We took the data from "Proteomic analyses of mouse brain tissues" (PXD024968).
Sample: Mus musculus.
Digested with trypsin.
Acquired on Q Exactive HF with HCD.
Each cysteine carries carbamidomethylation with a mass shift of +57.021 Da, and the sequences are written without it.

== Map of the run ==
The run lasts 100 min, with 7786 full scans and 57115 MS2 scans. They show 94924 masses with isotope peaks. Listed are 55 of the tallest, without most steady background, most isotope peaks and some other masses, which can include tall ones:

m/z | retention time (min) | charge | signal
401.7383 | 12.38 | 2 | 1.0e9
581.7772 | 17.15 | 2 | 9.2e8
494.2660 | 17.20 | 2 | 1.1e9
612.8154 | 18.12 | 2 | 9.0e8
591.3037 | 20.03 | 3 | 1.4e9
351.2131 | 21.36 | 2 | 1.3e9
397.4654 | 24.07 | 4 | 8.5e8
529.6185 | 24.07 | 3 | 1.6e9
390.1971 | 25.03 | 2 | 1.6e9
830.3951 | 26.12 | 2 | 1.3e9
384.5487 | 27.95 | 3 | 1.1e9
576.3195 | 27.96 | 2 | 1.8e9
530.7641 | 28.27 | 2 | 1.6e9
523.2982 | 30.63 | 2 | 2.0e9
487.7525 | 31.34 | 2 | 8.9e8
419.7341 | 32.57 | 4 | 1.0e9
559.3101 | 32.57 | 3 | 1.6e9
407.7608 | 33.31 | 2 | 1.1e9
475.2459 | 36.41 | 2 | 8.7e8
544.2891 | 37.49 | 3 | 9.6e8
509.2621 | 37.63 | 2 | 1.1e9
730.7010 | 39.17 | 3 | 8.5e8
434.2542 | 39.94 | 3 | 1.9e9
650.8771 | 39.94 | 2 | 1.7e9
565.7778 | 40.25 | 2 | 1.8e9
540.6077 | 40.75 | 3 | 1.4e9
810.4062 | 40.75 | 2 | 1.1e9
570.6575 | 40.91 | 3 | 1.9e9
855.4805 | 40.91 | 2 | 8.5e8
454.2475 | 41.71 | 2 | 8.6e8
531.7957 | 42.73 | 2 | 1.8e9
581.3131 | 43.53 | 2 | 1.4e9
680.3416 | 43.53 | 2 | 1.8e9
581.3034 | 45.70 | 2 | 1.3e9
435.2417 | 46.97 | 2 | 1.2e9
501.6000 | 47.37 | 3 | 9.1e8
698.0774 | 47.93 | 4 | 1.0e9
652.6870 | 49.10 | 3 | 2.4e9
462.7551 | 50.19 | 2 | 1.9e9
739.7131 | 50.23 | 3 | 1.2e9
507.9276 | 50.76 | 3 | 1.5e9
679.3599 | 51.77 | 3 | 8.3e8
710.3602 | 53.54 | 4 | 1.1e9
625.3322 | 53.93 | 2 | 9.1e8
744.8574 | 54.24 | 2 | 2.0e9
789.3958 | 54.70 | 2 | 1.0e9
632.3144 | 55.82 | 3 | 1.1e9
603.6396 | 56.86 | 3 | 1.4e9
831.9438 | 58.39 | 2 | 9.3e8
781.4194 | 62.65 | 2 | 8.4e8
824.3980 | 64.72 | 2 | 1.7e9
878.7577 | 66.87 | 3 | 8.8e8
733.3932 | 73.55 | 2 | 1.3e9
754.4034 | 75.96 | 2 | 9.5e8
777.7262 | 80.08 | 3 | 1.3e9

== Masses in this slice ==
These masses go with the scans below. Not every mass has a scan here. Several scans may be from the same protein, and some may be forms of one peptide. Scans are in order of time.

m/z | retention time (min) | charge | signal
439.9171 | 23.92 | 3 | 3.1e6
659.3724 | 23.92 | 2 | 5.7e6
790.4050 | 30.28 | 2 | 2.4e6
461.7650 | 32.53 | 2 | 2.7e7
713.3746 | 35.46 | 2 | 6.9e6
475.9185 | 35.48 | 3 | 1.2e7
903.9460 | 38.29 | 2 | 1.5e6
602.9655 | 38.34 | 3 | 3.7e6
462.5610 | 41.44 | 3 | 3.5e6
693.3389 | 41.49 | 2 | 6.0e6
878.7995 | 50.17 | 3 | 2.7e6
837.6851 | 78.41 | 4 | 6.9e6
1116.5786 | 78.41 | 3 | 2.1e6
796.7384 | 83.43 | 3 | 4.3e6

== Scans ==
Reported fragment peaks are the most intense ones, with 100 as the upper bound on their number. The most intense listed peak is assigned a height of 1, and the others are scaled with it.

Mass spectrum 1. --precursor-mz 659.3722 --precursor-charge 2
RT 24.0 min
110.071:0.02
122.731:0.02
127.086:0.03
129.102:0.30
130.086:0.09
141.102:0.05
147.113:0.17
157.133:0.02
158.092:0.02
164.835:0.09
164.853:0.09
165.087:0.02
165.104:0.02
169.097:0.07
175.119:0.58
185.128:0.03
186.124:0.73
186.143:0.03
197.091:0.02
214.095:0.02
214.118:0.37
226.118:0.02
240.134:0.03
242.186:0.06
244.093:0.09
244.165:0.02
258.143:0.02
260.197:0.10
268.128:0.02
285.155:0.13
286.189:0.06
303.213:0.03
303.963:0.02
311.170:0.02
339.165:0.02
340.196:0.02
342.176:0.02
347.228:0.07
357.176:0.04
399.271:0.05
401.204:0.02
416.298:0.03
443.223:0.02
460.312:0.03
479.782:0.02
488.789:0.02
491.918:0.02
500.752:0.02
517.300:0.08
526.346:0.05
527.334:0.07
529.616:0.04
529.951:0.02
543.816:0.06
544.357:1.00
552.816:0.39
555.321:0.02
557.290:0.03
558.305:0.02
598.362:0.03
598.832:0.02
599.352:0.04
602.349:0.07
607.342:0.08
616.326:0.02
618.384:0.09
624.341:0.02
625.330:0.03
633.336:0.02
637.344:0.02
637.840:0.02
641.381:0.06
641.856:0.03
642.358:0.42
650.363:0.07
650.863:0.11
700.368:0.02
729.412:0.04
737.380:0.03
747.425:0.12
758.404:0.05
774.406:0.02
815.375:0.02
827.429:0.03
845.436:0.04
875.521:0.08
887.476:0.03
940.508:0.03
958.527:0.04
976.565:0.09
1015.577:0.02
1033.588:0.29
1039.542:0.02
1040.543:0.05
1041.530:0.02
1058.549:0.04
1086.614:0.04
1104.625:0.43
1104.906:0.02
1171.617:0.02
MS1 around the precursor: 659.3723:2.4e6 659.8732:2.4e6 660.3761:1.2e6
ID: NVAGTKEGTLSIK
How sure: 99%
Other contenders: none
Fragment matches: 186.124 = a(2); 1104.625 = y(11); 552.816 = y(11)++; 214.118 = b(2); 129.102 = y(1)-H2O; 1033.588 = y(10); 147.113 = y(1); 285.155 = b(3); 747.425 = y(7); 650.863 = parent-NH3++; 260.197 = y(2); 976.565 = y(9); 618.384 = y(6); 130.086 = y(1)-NH3; 517.300 = y(10)++; 875.521 = y(8); 602.349 = y(12)++; 650.363 = parent-H2O++; 347.228 = y(3); 242.186 = y(2)-H2O; 543.816 = y(11)-H2O++; 1040.543 = b(11)-H2O; 1058.549 = b(11); 729.412 = y(7)-H2O; 1086.614 = y(11)-H2O; 460.312 = y(4); 240.134 = internal-KE-H2O; 1041.530 = b(11)-NH3; 1015.577 = y(10)-H2O; 700.368 = b(7); 1171.617 = b(12); 268.128 = b(3)-NH3; 401.204 = internal-EGTL; 197.091 = b(2)-NH3; 488.789 = y(9)++; 443.223 = b(5); 342.176 = b(4); 258.143 = internal-KE; 479.782 = y(9)-H2O++

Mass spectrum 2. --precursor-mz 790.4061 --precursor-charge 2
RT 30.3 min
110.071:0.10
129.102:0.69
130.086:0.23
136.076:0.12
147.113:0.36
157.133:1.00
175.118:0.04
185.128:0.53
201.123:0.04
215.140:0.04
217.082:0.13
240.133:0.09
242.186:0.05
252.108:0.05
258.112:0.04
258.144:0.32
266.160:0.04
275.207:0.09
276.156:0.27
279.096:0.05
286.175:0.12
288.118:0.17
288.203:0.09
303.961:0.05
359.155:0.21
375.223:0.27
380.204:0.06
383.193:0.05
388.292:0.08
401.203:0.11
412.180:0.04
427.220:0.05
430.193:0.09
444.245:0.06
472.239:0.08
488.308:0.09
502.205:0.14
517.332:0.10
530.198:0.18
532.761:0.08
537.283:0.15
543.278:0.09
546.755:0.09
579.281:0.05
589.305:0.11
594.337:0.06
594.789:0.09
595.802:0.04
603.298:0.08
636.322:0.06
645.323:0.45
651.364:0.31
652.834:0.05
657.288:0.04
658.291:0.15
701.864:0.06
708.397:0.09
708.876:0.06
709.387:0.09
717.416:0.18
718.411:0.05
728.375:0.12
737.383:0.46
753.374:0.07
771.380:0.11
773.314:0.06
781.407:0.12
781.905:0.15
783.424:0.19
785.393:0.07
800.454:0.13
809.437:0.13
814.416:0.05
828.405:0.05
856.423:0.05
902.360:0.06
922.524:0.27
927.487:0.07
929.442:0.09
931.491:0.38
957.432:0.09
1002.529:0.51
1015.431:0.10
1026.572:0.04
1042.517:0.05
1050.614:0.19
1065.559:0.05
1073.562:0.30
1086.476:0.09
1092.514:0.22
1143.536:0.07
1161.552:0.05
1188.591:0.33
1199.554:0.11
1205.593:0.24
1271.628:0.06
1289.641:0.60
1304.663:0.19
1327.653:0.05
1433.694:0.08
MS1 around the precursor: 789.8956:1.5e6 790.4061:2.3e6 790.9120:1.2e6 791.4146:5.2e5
ID: YDGGHKLTGYIVEK
How sure: 99%
Other contenders: none
Fragment matches: 129.102 = y(1)-H2O; 147.113 = y(1); 258.144 = y(2)-H2O; 651.364 = y(5); 922.524 = y(8); 276.156 = y(2); 375.223 = y(3); 1205.593 = b(11); 130.086 = y(1)-NH3; 1092.514 = b(10); 1050.614 = y(9); 1304.663 = b(12); 530.198 = b(5); 658.291 = b(6); 781.905 = parent-NH3++; 502.205 = a(5); 809.437 = y(7); 136.076 = immonium Y; 781.407 = parent-H2O++; 771.380 = b(7); 110.071 = immonium H; 546.755 = b(10)++; 708.397 = y(6); 594.789 = b(11)-NH3++; 929.442 = b(9); 488.308 = y(4); 603.298 = b(11)++; 1433.694 = b(13); 753.374 = b(7)-H2O; 594.337 = y(10)++; 380.204 = internal-GGHK; 708.876 = y(13)++; 252.108 = internal-GGH; 652.834 = b(12)++; 279.096 = b(2)

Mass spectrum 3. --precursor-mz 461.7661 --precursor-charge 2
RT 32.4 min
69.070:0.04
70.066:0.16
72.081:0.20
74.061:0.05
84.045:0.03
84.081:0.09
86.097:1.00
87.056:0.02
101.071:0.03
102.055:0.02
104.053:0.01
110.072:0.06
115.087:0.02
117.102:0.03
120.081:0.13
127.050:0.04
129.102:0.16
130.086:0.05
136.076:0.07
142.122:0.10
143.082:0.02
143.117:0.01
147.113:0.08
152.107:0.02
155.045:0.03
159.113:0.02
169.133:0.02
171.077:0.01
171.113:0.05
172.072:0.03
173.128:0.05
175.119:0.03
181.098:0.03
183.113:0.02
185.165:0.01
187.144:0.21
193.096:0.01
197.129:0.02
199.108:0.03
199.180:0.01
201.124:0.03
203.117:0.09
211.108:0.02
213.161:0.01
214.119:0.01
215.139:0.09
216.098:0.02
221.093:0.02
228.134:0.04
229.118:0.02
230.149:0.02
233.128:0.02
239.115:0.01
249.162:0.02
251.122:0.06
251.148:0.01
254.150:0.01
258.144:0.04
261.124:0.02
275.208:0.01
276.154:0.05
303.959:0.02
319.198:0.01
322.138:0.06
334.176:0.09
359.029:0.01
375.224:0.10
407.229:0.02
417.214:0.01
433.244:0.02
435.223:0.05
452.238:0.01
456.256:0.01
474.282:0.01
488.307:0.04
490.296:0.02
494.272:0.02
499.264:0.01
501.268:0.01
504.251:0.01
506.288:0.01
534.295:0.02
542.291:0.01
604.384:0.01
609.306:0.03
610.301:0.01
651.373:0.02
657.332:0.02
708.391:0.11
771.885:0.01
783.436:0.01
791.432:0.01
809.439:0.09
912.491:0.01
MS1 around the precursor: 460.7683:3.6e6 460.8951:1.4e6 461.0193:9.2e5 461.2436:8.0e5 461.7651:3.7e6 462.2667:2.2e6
ID: LTGYIVEK
How sure: 35%
Other contenders: ITGYLVEK, probability 30%; ITGYIVEK, probability 30%
Fragment matches, assuming the first: 86.097 = immonium L/I; 187.144 = a(2); 72.081 = immonium V; 129.102 = y(1)-H2O; 708.391 = y(6); 375.224 = y(3); 809.439 = y(7); 84.081 = immonium K-NH3; 215.139 = b(2); 334.176 = internal-GYI; 147.113 = y(1); 136.076 = immonium Y; 322.138 = internal-TGY; 74.061 = immonium T; 276.154 = y(2); 435.223 = b(4); 130.086 = y(1)-NH3; 258.144 = y(2)-H2O; 488.307 = y(4); 84.045 = immonium E-H2O; 201.124 = internal-VE-CO; 221.093 = internal-GY; 197.129 = b(2)-H2O; 102.055 = immonium E; 433.244 = internal-GYIV; 407.229 = a(4); 211.108 = internal-VE-H2O; 651.373 = y(5); 229.118 = internal-VE; 213.161 = internal-IV; 185.165 = internal-IV-CO; 254.150 = b(3)-H2O; 791.432 = y(7)-H2O; 193.096 = internal-GY-CO; 417.214 = b(4)-H2O

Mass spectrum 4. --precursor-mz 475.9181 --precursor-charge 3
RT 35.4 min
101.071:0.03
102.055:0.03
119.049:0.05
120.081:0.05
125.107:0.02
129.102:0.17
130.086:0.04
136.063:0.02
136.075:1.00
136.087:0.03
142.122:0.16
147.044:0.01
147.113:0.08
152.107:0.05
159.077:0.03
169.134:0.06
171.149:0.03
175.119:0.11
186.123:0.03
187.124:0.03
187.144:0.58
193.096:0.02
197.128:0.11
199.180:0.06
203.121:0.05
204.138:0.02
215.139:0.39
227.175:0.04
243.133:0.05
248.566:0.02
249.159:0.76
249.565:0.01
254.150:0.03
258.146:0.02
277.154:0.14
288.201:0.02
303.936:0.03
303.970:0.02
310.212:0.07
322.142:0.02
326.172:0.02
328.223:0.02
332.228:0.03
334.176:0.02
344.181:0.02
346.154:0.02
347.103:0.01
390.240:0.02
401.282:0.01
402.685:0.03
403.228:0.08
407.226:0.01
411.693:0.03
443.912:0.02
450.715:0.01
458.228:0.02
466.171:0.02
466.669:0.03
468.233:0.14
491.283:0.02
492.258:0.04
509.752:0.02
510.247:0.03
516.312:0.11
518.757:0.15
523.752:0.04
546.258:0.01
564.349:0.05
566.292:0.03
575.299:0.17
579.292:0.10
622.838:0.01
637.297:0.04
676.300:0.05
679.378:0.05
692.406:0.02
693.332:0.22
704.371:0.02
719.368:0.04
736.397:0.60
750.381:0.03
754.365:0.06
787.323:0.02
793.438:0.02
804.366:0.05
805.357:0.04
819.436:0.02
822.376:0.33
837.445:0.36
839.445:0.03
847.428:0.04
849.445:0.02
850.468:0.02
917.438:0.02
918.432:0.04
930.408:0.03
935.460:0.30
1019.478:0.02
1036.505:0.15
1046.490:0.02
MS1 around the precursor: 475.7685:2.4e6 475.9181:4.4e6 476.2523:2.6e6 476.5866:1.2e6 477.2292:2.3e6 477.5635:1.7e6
ID: YILTLENSCGKK
How sure: 99%
Other contenders: none
Fragment matches: 136.075 = immonium Y; 249.159 = a(2); 822.376 = y(7); 935.460 = y(8); 693.332 = y(6); 575.299 = y(10)++; 129.102 = y(1)-H2O; 1036.505 = y(9); 518.757 = y(9)++; 468.233 = y(8)++; 277.154 = b(2); 579.292 = y(5); 147.113 = y(1); 310.212 = internal-ILT-H2O; 199.180 = internal-IL-CO; 243.133 = internal-LE; 676.300 = y(6)-NH3; 804.366 = y(7)-H2O; 130.086 = y(1)-NH3; 805.357 = y(7)-NH3; 492.258 = y(4); 918.432 = y(8)-NH3; 227.175 = internal-IL; 332.228 = y(3); 102.055 = immonium E; 566.292 = y(10)-H2O++; 411.693 = y(7)++; 186.123 = internal-GK; 402.685 = y(7)-H2O++; 510.247 = y(9)-NH3++; 346.154 = internal-CGK; 390.240 = b(3); 344.181 = internal-TLE; 1019.478 = y(9)-NH3; 509.752 = y(9)-H2O++; 326.172 = internal-TLE-H2O; 491.283 = b(4); 328.223 = internal-ILT; 622.838 = y(11)-H2O++
Another precursor seems to contribute: ITGYIVER, charge 2, m/z 475.77; its peaks: 175.119 = y(1); 215.139 = b(2); 403.228 = y(3); 516.312 = y(4); 679.378 = y(5); 736.397 = y(6); 837.445 = y(7)

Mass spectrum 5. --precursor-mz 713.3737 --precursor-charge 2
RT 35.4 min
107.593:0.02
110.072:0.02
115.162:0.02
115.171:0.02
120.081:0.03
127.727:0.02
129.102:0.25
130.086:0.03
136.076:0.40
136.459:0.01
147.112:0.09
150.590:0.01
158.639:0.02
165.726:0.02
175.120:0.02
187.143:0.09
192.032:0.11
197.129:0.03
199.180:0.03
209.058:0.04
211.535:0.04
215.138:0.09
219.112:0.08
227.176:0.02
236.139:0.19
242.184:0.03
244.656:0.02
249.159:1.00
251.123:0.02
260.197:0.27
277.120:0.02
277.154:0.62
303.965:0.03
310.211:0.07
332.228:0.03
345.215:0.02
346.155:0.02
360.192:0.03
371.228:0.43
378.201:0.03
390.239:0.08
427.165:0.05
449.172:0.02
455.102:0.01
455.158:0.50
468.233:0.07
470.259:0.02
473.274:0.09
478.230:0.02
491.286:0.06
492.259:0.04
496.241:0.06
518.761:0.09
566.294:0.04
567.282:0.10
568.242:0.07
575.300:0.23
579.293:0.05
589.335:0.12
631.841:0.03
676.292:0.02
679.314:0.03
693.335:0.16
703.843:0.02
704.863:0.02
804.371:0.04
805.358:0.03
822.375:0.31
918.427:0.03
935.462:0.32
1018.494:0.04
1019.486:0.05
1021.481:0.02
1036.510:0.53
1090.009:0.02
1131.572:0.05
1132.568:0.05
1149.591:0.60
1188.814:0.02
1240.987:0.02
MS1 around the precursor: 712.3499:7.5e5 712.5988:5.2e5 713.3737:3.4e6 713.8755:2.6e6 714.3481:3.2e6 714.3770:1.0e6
The same neutral mass as scan 4, at another charge and at about the same time. Shared peaks include that scan's y(5), y(6), y(7), y(8), y(8)++, y(9), y(9)++ and y(10)++.
ID: YILTLENSCGKK
How sure: 99%
Other contenders: none
Fragment matches: 249.159 = a(2); 277.154 = b(2); 1149.591 = y(10); 1036.510 = y(9); 136.076 = immonium Y; 935.462 = y(8); 822.375 = y(7); 129.102 = y(1)-H2O; 575.300 = y(10)++; 693.335 = y(6); 473.274 = b(4)-H2O; 147.112 = y(1); 215.138 = internal-LT; 518.761 = y(9)++; 187.143 = internal-LT-CO; 390.239 = b(3); 468.233 = y(8)++; 491.286 = b(4); 1132.568 = y(10)-NH3; 1131.572 = y(10)-H2O; 1019.486 = y(9)-NH3; 579.293 = y(5); 492.259 = y(4); 566.294 = y(10)-H2O++; 1018.494 = y(9)-H2O; 804.371 = y(7)-H2O; 130.086 = y(1)-NH3; 631.841 = y(11)++; 197.129 = internal-LT-H2O; 199.180 = internal-IL-CO; 918.427 = y(8)-NH3; 332.228 = y(3); 704.863 = parent-NH3++; 227.176 = internal-IL; 346.155 = internal-CGK

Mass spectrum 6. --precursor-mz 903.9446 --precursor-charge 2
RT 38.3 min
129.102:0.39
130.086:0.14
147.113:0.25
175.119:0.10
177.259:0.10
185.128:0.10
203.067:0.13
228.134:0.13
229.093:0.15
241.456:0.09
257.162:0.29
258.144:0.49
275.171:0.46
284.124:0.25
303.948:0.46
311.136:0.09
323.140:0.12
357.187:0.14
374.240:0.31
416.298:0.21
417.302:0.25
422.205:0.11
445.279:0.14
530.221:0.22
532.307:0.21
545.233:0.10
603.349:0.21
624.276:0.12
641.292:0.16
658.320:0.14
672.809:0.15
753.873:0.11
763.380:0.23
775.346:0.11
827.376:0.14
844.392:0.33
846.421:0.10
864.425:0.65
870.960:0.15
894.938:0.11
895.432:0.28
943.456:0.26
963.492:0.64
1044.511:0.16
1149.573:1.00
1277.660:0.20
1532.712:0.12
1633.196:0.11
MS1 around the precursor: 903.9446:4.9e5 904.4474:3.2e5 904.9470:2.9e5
ID: DSVNNKWVTCASAVQK
How sure: 99%
Other contenders: none
Fragment matches: 1149.573 = y(10); 864.425 = y(8); 963.492 = y(9); 258.144 = y(2)-NH3; 275.171 = y(2); 129.102 = y(1)-H2O; 844.392 = b(7); 374.240 = y(3); 257.162 = y(2)-H2O; 895.432 = parent-NH3++; 943.456 = b(8); 284.124 = b(3)-H2O; 147.113 = y(1); 763.380 = y(7); 530.221 = b(5); 532.307 = y(5); 603.349 = y(6); 1277.660 = y(11); 1044.511 = b(9); 641.292 = b(6)-NH3; 229.093 = internal-NN; 672.809 = b(12)-H2O++; 827.376 = b(7)-NH3; 357.187 = internal-NNK; 445.279 = y(4); 130.086 = y(1)-NH3; 658.320 = b(6); 228.134 = internal-VQ; 203.067 = b(2); 1532.712 = b(14); 894.938 = parent-H2O++; 846.421 = y(15)++

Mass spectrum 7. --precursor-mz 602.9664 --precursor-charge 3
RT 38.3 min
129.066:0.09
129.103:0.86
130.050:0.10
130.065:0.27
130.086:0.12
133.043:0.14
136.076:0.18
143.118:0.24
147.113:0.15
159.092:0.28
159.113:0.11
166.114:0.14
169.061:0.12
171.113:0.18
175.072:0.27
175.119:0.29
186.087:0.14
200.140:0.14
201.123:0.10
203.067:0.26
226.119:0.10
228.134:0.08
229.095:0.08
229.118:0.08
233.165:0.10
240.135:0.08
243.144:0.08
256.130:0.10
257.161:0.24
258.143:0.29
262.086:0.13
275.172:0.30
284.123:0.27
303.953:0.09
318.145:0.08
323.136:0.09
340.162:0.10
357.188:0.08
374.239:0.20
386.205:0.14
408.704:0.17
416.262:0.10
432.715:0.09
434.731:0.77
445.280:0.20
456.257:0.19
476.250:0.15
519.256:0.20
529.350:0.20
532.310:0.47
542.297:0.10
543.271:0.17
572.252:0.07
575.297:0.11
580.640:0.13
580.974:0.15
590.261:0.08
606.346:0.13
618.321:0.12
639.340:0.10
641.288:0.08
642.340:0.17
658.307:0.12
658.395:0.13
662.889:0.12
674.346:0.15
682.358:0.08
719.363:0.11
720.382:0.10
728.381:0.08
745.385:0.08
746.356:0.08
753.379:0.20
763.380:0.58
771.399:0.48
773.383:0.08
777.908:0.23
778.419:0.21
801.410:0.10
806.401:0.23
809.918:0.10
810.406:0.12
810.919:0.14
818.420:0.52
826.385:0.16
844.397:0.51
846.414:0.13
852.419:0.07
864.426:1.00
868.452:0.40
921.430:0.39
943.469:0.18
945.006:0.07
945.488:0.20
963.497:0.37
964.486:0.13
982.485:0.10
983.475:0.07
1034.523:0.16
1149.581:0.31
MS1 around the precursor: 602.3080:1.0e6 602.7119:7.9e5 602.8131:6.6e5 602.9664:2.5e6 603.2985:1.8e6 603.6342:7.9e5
The same neutral mass as scan 6, at another charge and at about the same time. The peaks in common include that scan's y(2), y(3), y(4), y(5), y(7), y(8), y(9) and y(10).
ID: DSVNNKWVTCASAVQK
How sure: 99%
Other contenders: none
Fragment matches: 864.426 = y(8); 129.103 = y(1)-H2O; 763.380 = y(7); 844.397 = b(7); 532.310 = y(5); 963.497 = y(9); 1149.581 = y(10); 275.172 = y(2); 258.143 = y(2)-NH3; 159.092 = immonium W; 284.123 = b(3)-H2O; 175.072 = a(2); 203.067 = b(2); 257.161 = y(2)-H2O; 374.239 = y(3); 753.379 = y(13)++; 445.280 = y(4); 945.488 = y(9)-H2O; 456.257 = internal-VNNK; 943.469 = b(8); 543.271 = internal-NNKW; 826.385 = b(7)-H2O; 147.113 = y(1); 386.205 = internal-SAVQ; 133.043 = immonium C(cam); 658.307 = b(6); 130.086 = y(1)-NH3; 575.297 = y(10)++; 639.340 = y(11)++; 432.715 = y(8)++; 746.356 = y(7)-NH3; 641.288 = b(6)-NH3; 357.188 = internal-NNK
Another precursor seems to contribute: GIIDSTVSEQR, charge 2, m/z 602.81; its peaks: 171.113 = b(2); 175.119 = y(1); 519.256 = y(4); 618.321 = y(5); 806.401 = y(7); 921.430 = y(8)

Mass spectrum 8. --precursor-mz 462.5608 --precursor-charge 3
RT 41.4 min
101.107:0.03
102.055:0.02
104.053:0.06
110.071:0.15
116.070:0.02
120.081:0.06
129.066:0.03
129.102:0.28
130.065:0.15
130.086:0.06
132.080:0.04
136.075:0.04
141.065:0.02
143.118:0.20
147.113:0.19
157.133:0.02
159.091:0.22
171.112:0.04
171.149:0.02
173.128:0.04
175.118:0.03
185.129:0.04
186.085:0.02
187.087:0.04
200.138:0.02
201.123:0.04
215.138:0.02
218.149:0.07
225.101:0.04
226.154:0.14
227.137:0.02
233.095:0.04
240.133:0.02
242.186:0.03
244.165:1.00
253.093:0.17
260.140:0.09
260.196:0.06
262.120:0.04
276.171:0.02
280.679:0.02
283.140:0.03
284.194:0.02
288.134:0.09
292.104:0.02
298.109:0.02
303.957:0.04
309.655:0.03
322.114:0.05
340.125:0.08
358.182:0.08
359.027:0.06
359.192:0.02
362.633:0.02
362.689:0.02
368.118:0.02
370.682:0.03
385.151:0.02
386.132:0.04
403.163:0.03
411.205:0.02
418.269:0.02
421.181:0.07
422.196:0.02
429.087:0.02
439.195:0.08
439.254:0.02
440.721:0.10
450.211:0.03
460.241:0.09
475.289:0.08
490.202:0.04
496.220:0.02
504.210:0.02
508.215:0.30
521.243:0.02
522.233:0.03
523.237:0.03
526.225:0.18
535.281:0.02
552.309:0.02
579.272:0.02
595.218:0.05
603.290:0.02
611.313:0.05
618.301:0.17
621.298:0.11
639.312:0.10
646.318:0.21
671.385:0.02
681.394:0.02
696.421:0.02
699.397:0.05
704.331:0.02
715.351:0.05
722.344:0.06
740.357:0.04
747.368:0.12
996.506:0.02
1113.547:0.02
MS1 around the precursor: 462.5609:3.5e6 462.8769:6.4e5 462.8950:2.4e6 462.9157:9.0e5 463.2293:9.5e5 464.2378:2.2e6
ID: HDSVSLTWTDPK
How sure: 99%
Other contenders: none
Fragment matches: 244.165 = y(2); 508.215 = b(5)-H2O; 129.102 = y(1)-H2O; 159.091 = immonium W; 646.318 = y(5); 147.113 = y(1); 526.225 = b(5); 253.093 = b(2); 110.071 = immonium H; 226.154 = y(2)-H2O; 747.368 = y(6); 621.298 = b(6)-H2O; 639.312 = b(6); 260.140 = internal-TW-CO; 460.241 = y(4); 288.134 = internal-TW; 439.195 = b(4); 340.125 = b(3); 421.181 = b(4)-H2O; 130.086 = y(1)-NH3; 722.344 = b(7)-H2O; 322.114 = b(3)-H2O; 611.313 = a(6); 173.128 = internal-SL-CO; 201.123 = internal-SL; 740.357 = b(7); 225.101 = a(2); 101.107 = immonium K; 370.682 = b(7)++; 403.163 = internal-WTD; 504.210 = internal-TWTD; 359.192 = y(3); 385.151 = internal-WTD-H2O; 227.137 = y(2)-NH3; 215.138 = internal-LT
Another precursor seems to contribute: FKLPGQPPASMGR, charge 3, m/z 462.58; its peaks: 175.118 = y(1); 276.171 = b(2); 450.211 = y(4); 618.301 = y(6); 671.385 = b(6); 715.351 = y(7)

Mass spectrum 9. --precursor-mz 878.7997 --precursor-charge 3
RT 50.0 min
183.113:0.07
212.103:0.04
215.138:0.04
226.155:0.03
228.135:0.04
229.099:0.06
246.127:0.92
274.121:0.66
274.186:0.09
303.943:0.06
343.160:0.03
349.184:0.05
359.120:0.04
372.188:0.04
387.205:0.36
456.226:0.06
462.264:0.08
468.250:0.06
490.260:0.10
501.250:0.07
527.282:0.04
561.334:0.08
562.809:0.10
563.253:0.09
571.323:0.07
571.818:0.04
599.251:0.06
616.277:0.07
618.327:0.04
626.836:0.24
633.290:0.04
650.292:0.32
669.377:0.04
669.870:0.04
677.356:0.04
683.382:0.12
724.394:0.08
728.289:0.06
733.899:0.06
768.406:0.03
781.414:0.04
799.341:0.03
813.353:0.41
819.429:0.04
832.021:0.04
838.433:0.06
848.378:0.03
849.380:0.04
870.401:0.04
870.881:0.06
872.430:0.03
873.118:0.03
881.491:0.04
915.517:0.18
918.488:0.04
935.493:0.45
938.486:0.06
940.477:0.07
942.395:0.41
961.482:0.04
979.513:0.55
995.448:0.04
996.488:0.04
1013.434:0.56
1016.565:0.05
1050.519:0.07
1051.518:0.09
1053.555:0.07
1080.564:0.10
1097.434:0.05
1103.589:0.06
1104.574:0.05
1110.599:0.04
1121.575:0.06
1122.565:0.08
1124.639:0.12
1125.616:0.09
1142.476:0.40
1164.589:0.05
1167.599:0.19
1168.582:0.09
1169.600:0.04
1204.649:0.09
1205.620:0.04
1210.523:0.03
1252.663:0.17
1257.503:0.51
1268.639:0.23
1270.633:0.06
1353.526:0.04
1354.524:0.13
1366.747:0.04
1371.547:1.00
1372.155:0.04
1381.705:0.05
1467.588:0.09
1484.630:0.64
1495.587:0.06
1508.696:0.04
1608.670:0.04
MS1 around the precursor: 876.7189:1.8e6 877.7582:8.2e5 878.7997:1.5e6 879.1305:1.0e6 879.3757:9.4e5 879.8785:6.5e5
ID: AGKDIRPSDIAQITSTPTSSM[Oxidation]LTVK selected as M+1
How sure: 90%
Other contenders: none
Fragment matches: 979.513 = y(9); 626.836 = b(12)++; 1268.639 = y(12); 1167.599 = y(11); 915.517 = y(9)-CH4SO; 1252.663 = b(12); 683.382 = b(13)++; 490.260 = y(9)++; 1080.564 = y(10); 562.809 = b(11)++; 1204.649 = y(12)-CH4SO; 1053.555 = b(10); 940.477 = b(9); 733.899 = b(14)++; 1103.589 = y(11)-CH4SO; 468.250 = b(5)-NH3; 1381.705 = y(13); 1016.565 = y(10)-CH4SO; 372.188 = b(4); 527.282 = b(10)++; 618.327 = b(12)-NH3++; 781.414 = y(7); 819.429 = b(16)-NH3++; 918.488 = b(18)-NH3++; 677.356 = y(6)-NH3; 768.406 = b(15)-H2O++

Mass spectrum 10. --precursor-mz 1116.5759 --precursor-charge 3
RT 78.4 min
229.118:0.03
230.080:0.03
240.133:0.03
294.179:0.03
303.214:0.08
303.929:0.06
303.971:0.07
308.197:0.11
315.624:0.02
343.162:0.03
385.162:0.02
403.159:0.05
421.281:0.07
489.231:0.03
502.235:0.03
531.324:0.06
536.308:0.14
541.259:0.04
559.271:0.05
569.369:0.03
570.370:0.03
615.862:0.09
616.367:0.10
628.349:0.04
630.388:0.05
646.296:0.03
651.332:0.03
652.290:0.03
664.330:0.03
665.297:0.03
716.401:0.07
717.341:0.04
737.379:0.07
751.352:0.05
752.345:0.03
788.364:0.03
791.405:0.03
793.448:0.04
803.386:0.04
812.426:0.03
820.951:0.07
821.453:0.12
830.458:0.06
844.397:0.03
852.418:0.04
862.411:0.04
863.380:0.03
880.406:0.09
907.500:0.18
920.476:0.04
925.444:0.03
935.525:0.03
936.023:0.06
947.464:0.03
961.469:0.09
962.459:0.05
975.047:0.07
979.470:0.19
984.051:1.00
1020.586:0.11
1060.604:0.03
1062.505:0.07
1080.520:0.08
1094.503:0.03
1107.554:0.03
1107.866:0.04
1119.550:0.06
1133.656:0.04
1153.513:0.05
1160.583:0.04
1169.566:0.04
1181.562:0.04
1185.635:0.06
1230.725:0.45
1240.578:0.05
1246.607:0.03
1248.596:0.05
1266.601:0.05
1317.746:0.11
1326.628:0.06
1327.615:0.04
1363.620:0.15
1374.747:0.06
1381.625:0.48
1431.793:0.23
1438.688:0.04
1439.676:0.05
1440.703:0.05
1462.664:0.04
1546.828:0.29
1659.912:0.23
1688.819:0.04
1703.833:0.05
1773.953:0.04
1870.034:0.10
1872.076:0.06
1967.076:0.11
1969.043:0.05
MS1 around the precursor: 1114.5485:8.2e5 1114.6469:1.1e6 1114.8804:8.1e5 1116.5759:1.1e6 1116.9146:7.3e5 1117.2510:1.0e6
ID: EVSKDSAYVTWDPPIIDGGSPIINYVVEKR
How sure: 99%
Other contenders: none
Fragment matches: 984.051 = y(18)++; 1381.625 = b(12); 1230.725 = y(10); 1546.828 = y(14); 1431.793 = y(13); 1659.912 = y(15); 979.470 = b(9); 907.500 = y(7); 1363.620 = b(12)-H2O; 536.308 = internal-PPIID; 821.453 = y(15)-H2O++; 1020.586 = y(8); 308.197 = internal-PPI; 1967.076 = y(18); 1317.746 = y(11); 616.367 = y(10)++ isotope; 1870.034 = y(17); 961.469 = b(9)-H2O; 880.406 = b(8); 615.862 = y(10)++; 1080.520 = b(10); 303.214 = y(2); 716.401 = y(13)++; 975.047 = y(18)-H2O++; 421.281 = internal-PPII; 1062.505 = b(10)-H2O; 531.324 = y(4); 936.023 = y(17)++ isotope; 830.458 = y(15)++; 403.159 = internal-TWD; 1266.601 = b(11); 630.388 = y(5); 962.459 = b(9)-NH3; 559.271 = b(5); 1248.596 = b(11)-H2O; 793.448 = y(6); 1688.819 = b(15); 1133.656 = y(9); 541.259 = b(5)-H2O; 717.341 = b(7); 229.118 = b(2); 935.525 = y(17)++; 646.296 = b(6); 788.364 = b(14)++; 343.162 = internal-IDGG; 863.380 = b(8)-NH3

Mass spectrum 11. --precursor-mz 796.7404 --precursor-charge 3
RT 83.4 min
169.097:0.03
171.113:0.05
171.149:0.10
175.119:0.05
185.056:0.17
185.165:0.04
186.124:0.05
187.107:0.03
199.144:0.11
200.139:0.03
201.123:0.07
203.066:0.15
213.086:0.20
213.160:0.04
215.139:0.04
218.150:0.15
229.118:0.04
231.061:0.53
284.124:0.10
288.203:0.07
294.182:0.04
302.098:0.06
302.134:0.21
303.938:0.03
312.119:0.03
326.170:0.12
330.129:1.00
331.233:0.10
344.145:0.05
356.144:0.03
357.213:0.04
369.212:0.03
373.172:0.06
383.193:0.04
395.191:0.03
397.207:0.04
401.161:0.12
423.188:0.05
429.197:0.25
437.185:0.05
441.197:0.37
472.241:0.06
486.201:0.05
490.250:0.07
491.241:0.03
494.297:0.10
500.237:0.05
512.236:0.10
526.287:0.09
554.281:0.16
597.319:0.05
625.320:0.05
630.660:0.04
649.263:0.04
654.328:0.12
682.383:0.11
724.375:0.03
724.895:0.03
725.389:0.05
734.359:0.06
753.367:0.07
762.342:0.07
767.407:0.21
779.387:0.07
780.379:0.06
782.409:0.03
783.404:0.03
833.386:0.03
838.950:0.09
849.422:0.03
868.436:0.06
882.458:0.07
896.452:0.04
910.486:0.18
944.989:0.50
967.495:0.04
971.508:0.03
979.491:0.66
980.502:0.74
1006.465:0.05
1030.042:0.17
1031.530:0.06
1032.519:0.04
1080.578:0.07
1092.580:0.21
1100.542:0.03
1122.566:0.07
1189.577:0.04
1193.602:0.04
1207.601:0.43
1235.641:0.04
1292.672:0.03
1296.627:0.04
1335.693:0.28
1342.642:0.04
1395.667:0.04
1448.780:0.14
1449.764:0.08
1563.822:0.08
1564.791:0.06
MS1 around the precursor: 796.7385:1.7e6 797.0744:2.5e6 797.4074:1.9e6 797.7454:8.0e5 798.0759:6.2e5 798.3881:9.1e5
ID: DDVVAPDLDLKDLPDLCYLAK
How sure: 99%
Other contenders: none
Fragment matches: 330.129 = b(3); 980.502 = y(17)++; 979.491 = y(8); 231.061 = b(2); 944.989 = y(16)++; 1207.601 = y(10); 441.197 = internal-PDLD; 1335.693 = y(11); 429.197 = b(4); 302.134 = a(3); 767.407 = y(6); 1092.580 = y(9); 213.086 = internal-PD; 1030.042 = y(18)++; 554.281 = internal-PDLDL; 218.150 = y(2); 203.066 = a(2); 1448.780 = y(12); 326.170 = internal-PDL; 654.328 = y(5); 199.144 = internal-VV; 171.149 = internal-VV-CO; 284.124 = internal-APD; 331.233 = y(3); 494.297 = y(4); 838.950 = y(14)++; 1563.822 = y(13); 201.123 = y(2)-NH3; 490.250 = y(8)++; 472.241 = a(5); 500.237 = b(5); 437.185 = internal-LCY; 486.201 = internal-PDLC; 171.113 = internal-VA; 344.145 = internal-DLD; 383.193 = internal-VAPD; 649.263 = internal-PDLCY; 397.207 = internal-APDL; 1296.627 = b(12); 357.213 = internal-DLK; 229.118 = internal-DL; 200.139 = y(2)-H2O; 782.409 = y(13)++; 169.097 = internal-AP; 724.895 = y(12)++; 971.508 = y(17)-H2O++; 312.119 = b(3)-H2O

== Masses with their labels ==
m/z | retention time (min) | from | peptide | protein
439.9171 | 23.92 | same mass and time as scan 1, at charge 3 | NVAGTKEGTLSIK | Ttn
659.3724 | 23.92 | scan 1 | NVAGTKEGTLSIK | Ttn
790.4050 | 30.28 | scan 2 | YDGGHKLTGYIVEK | Ttn
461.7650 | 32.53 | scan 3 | LTGYIVEK (I or L uncertain) | Ttn
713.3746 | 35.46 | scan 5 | YILTLENSCGKK | Ttn
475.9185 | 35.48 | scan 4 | YILTLENSCGKK | Ttn
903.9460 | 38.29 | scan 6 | DSVNNKWVTCASAVQK | Ttn
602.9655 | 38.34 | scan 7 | DSVNNKWVTCASAVQK | Ttn
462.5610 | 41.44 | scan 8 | HDSVSLTWTDPK | Ttn
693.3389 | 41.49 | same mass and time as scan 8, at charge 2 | HDSVSLTWTDPK | Ttn
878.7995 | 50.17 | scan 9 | AGKDIRPSDIAQITSTPTSSM[Oxidation]LTVK selected as M+1 | Ttn
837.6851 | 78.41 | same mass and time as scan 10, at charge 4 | EVSKDSAYVTWDPPIIDGGSPIINYVVEKR | Ttn
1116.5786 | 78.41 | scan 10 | EVSKDSAYVTWDPPIIDGGSPIINYVVEKR | Ttn
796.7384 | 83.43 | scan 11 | DDVVAPDLDLKDLPDLCYLAK | Ttn

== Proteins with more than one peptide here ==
- Scans 1, 2, 3, 4, 5, 6, 7, 8, 9, 10 and 11: 9 peptides of Titin (Ttn, A2ASS6). These scans cover residues 21308-21315, 21553-21564, 21586-21615, 21764-21784, 21848-21860, 21906-21921, 21978-21989, 22088-22101 and 22205-22229 of its 35213 residues.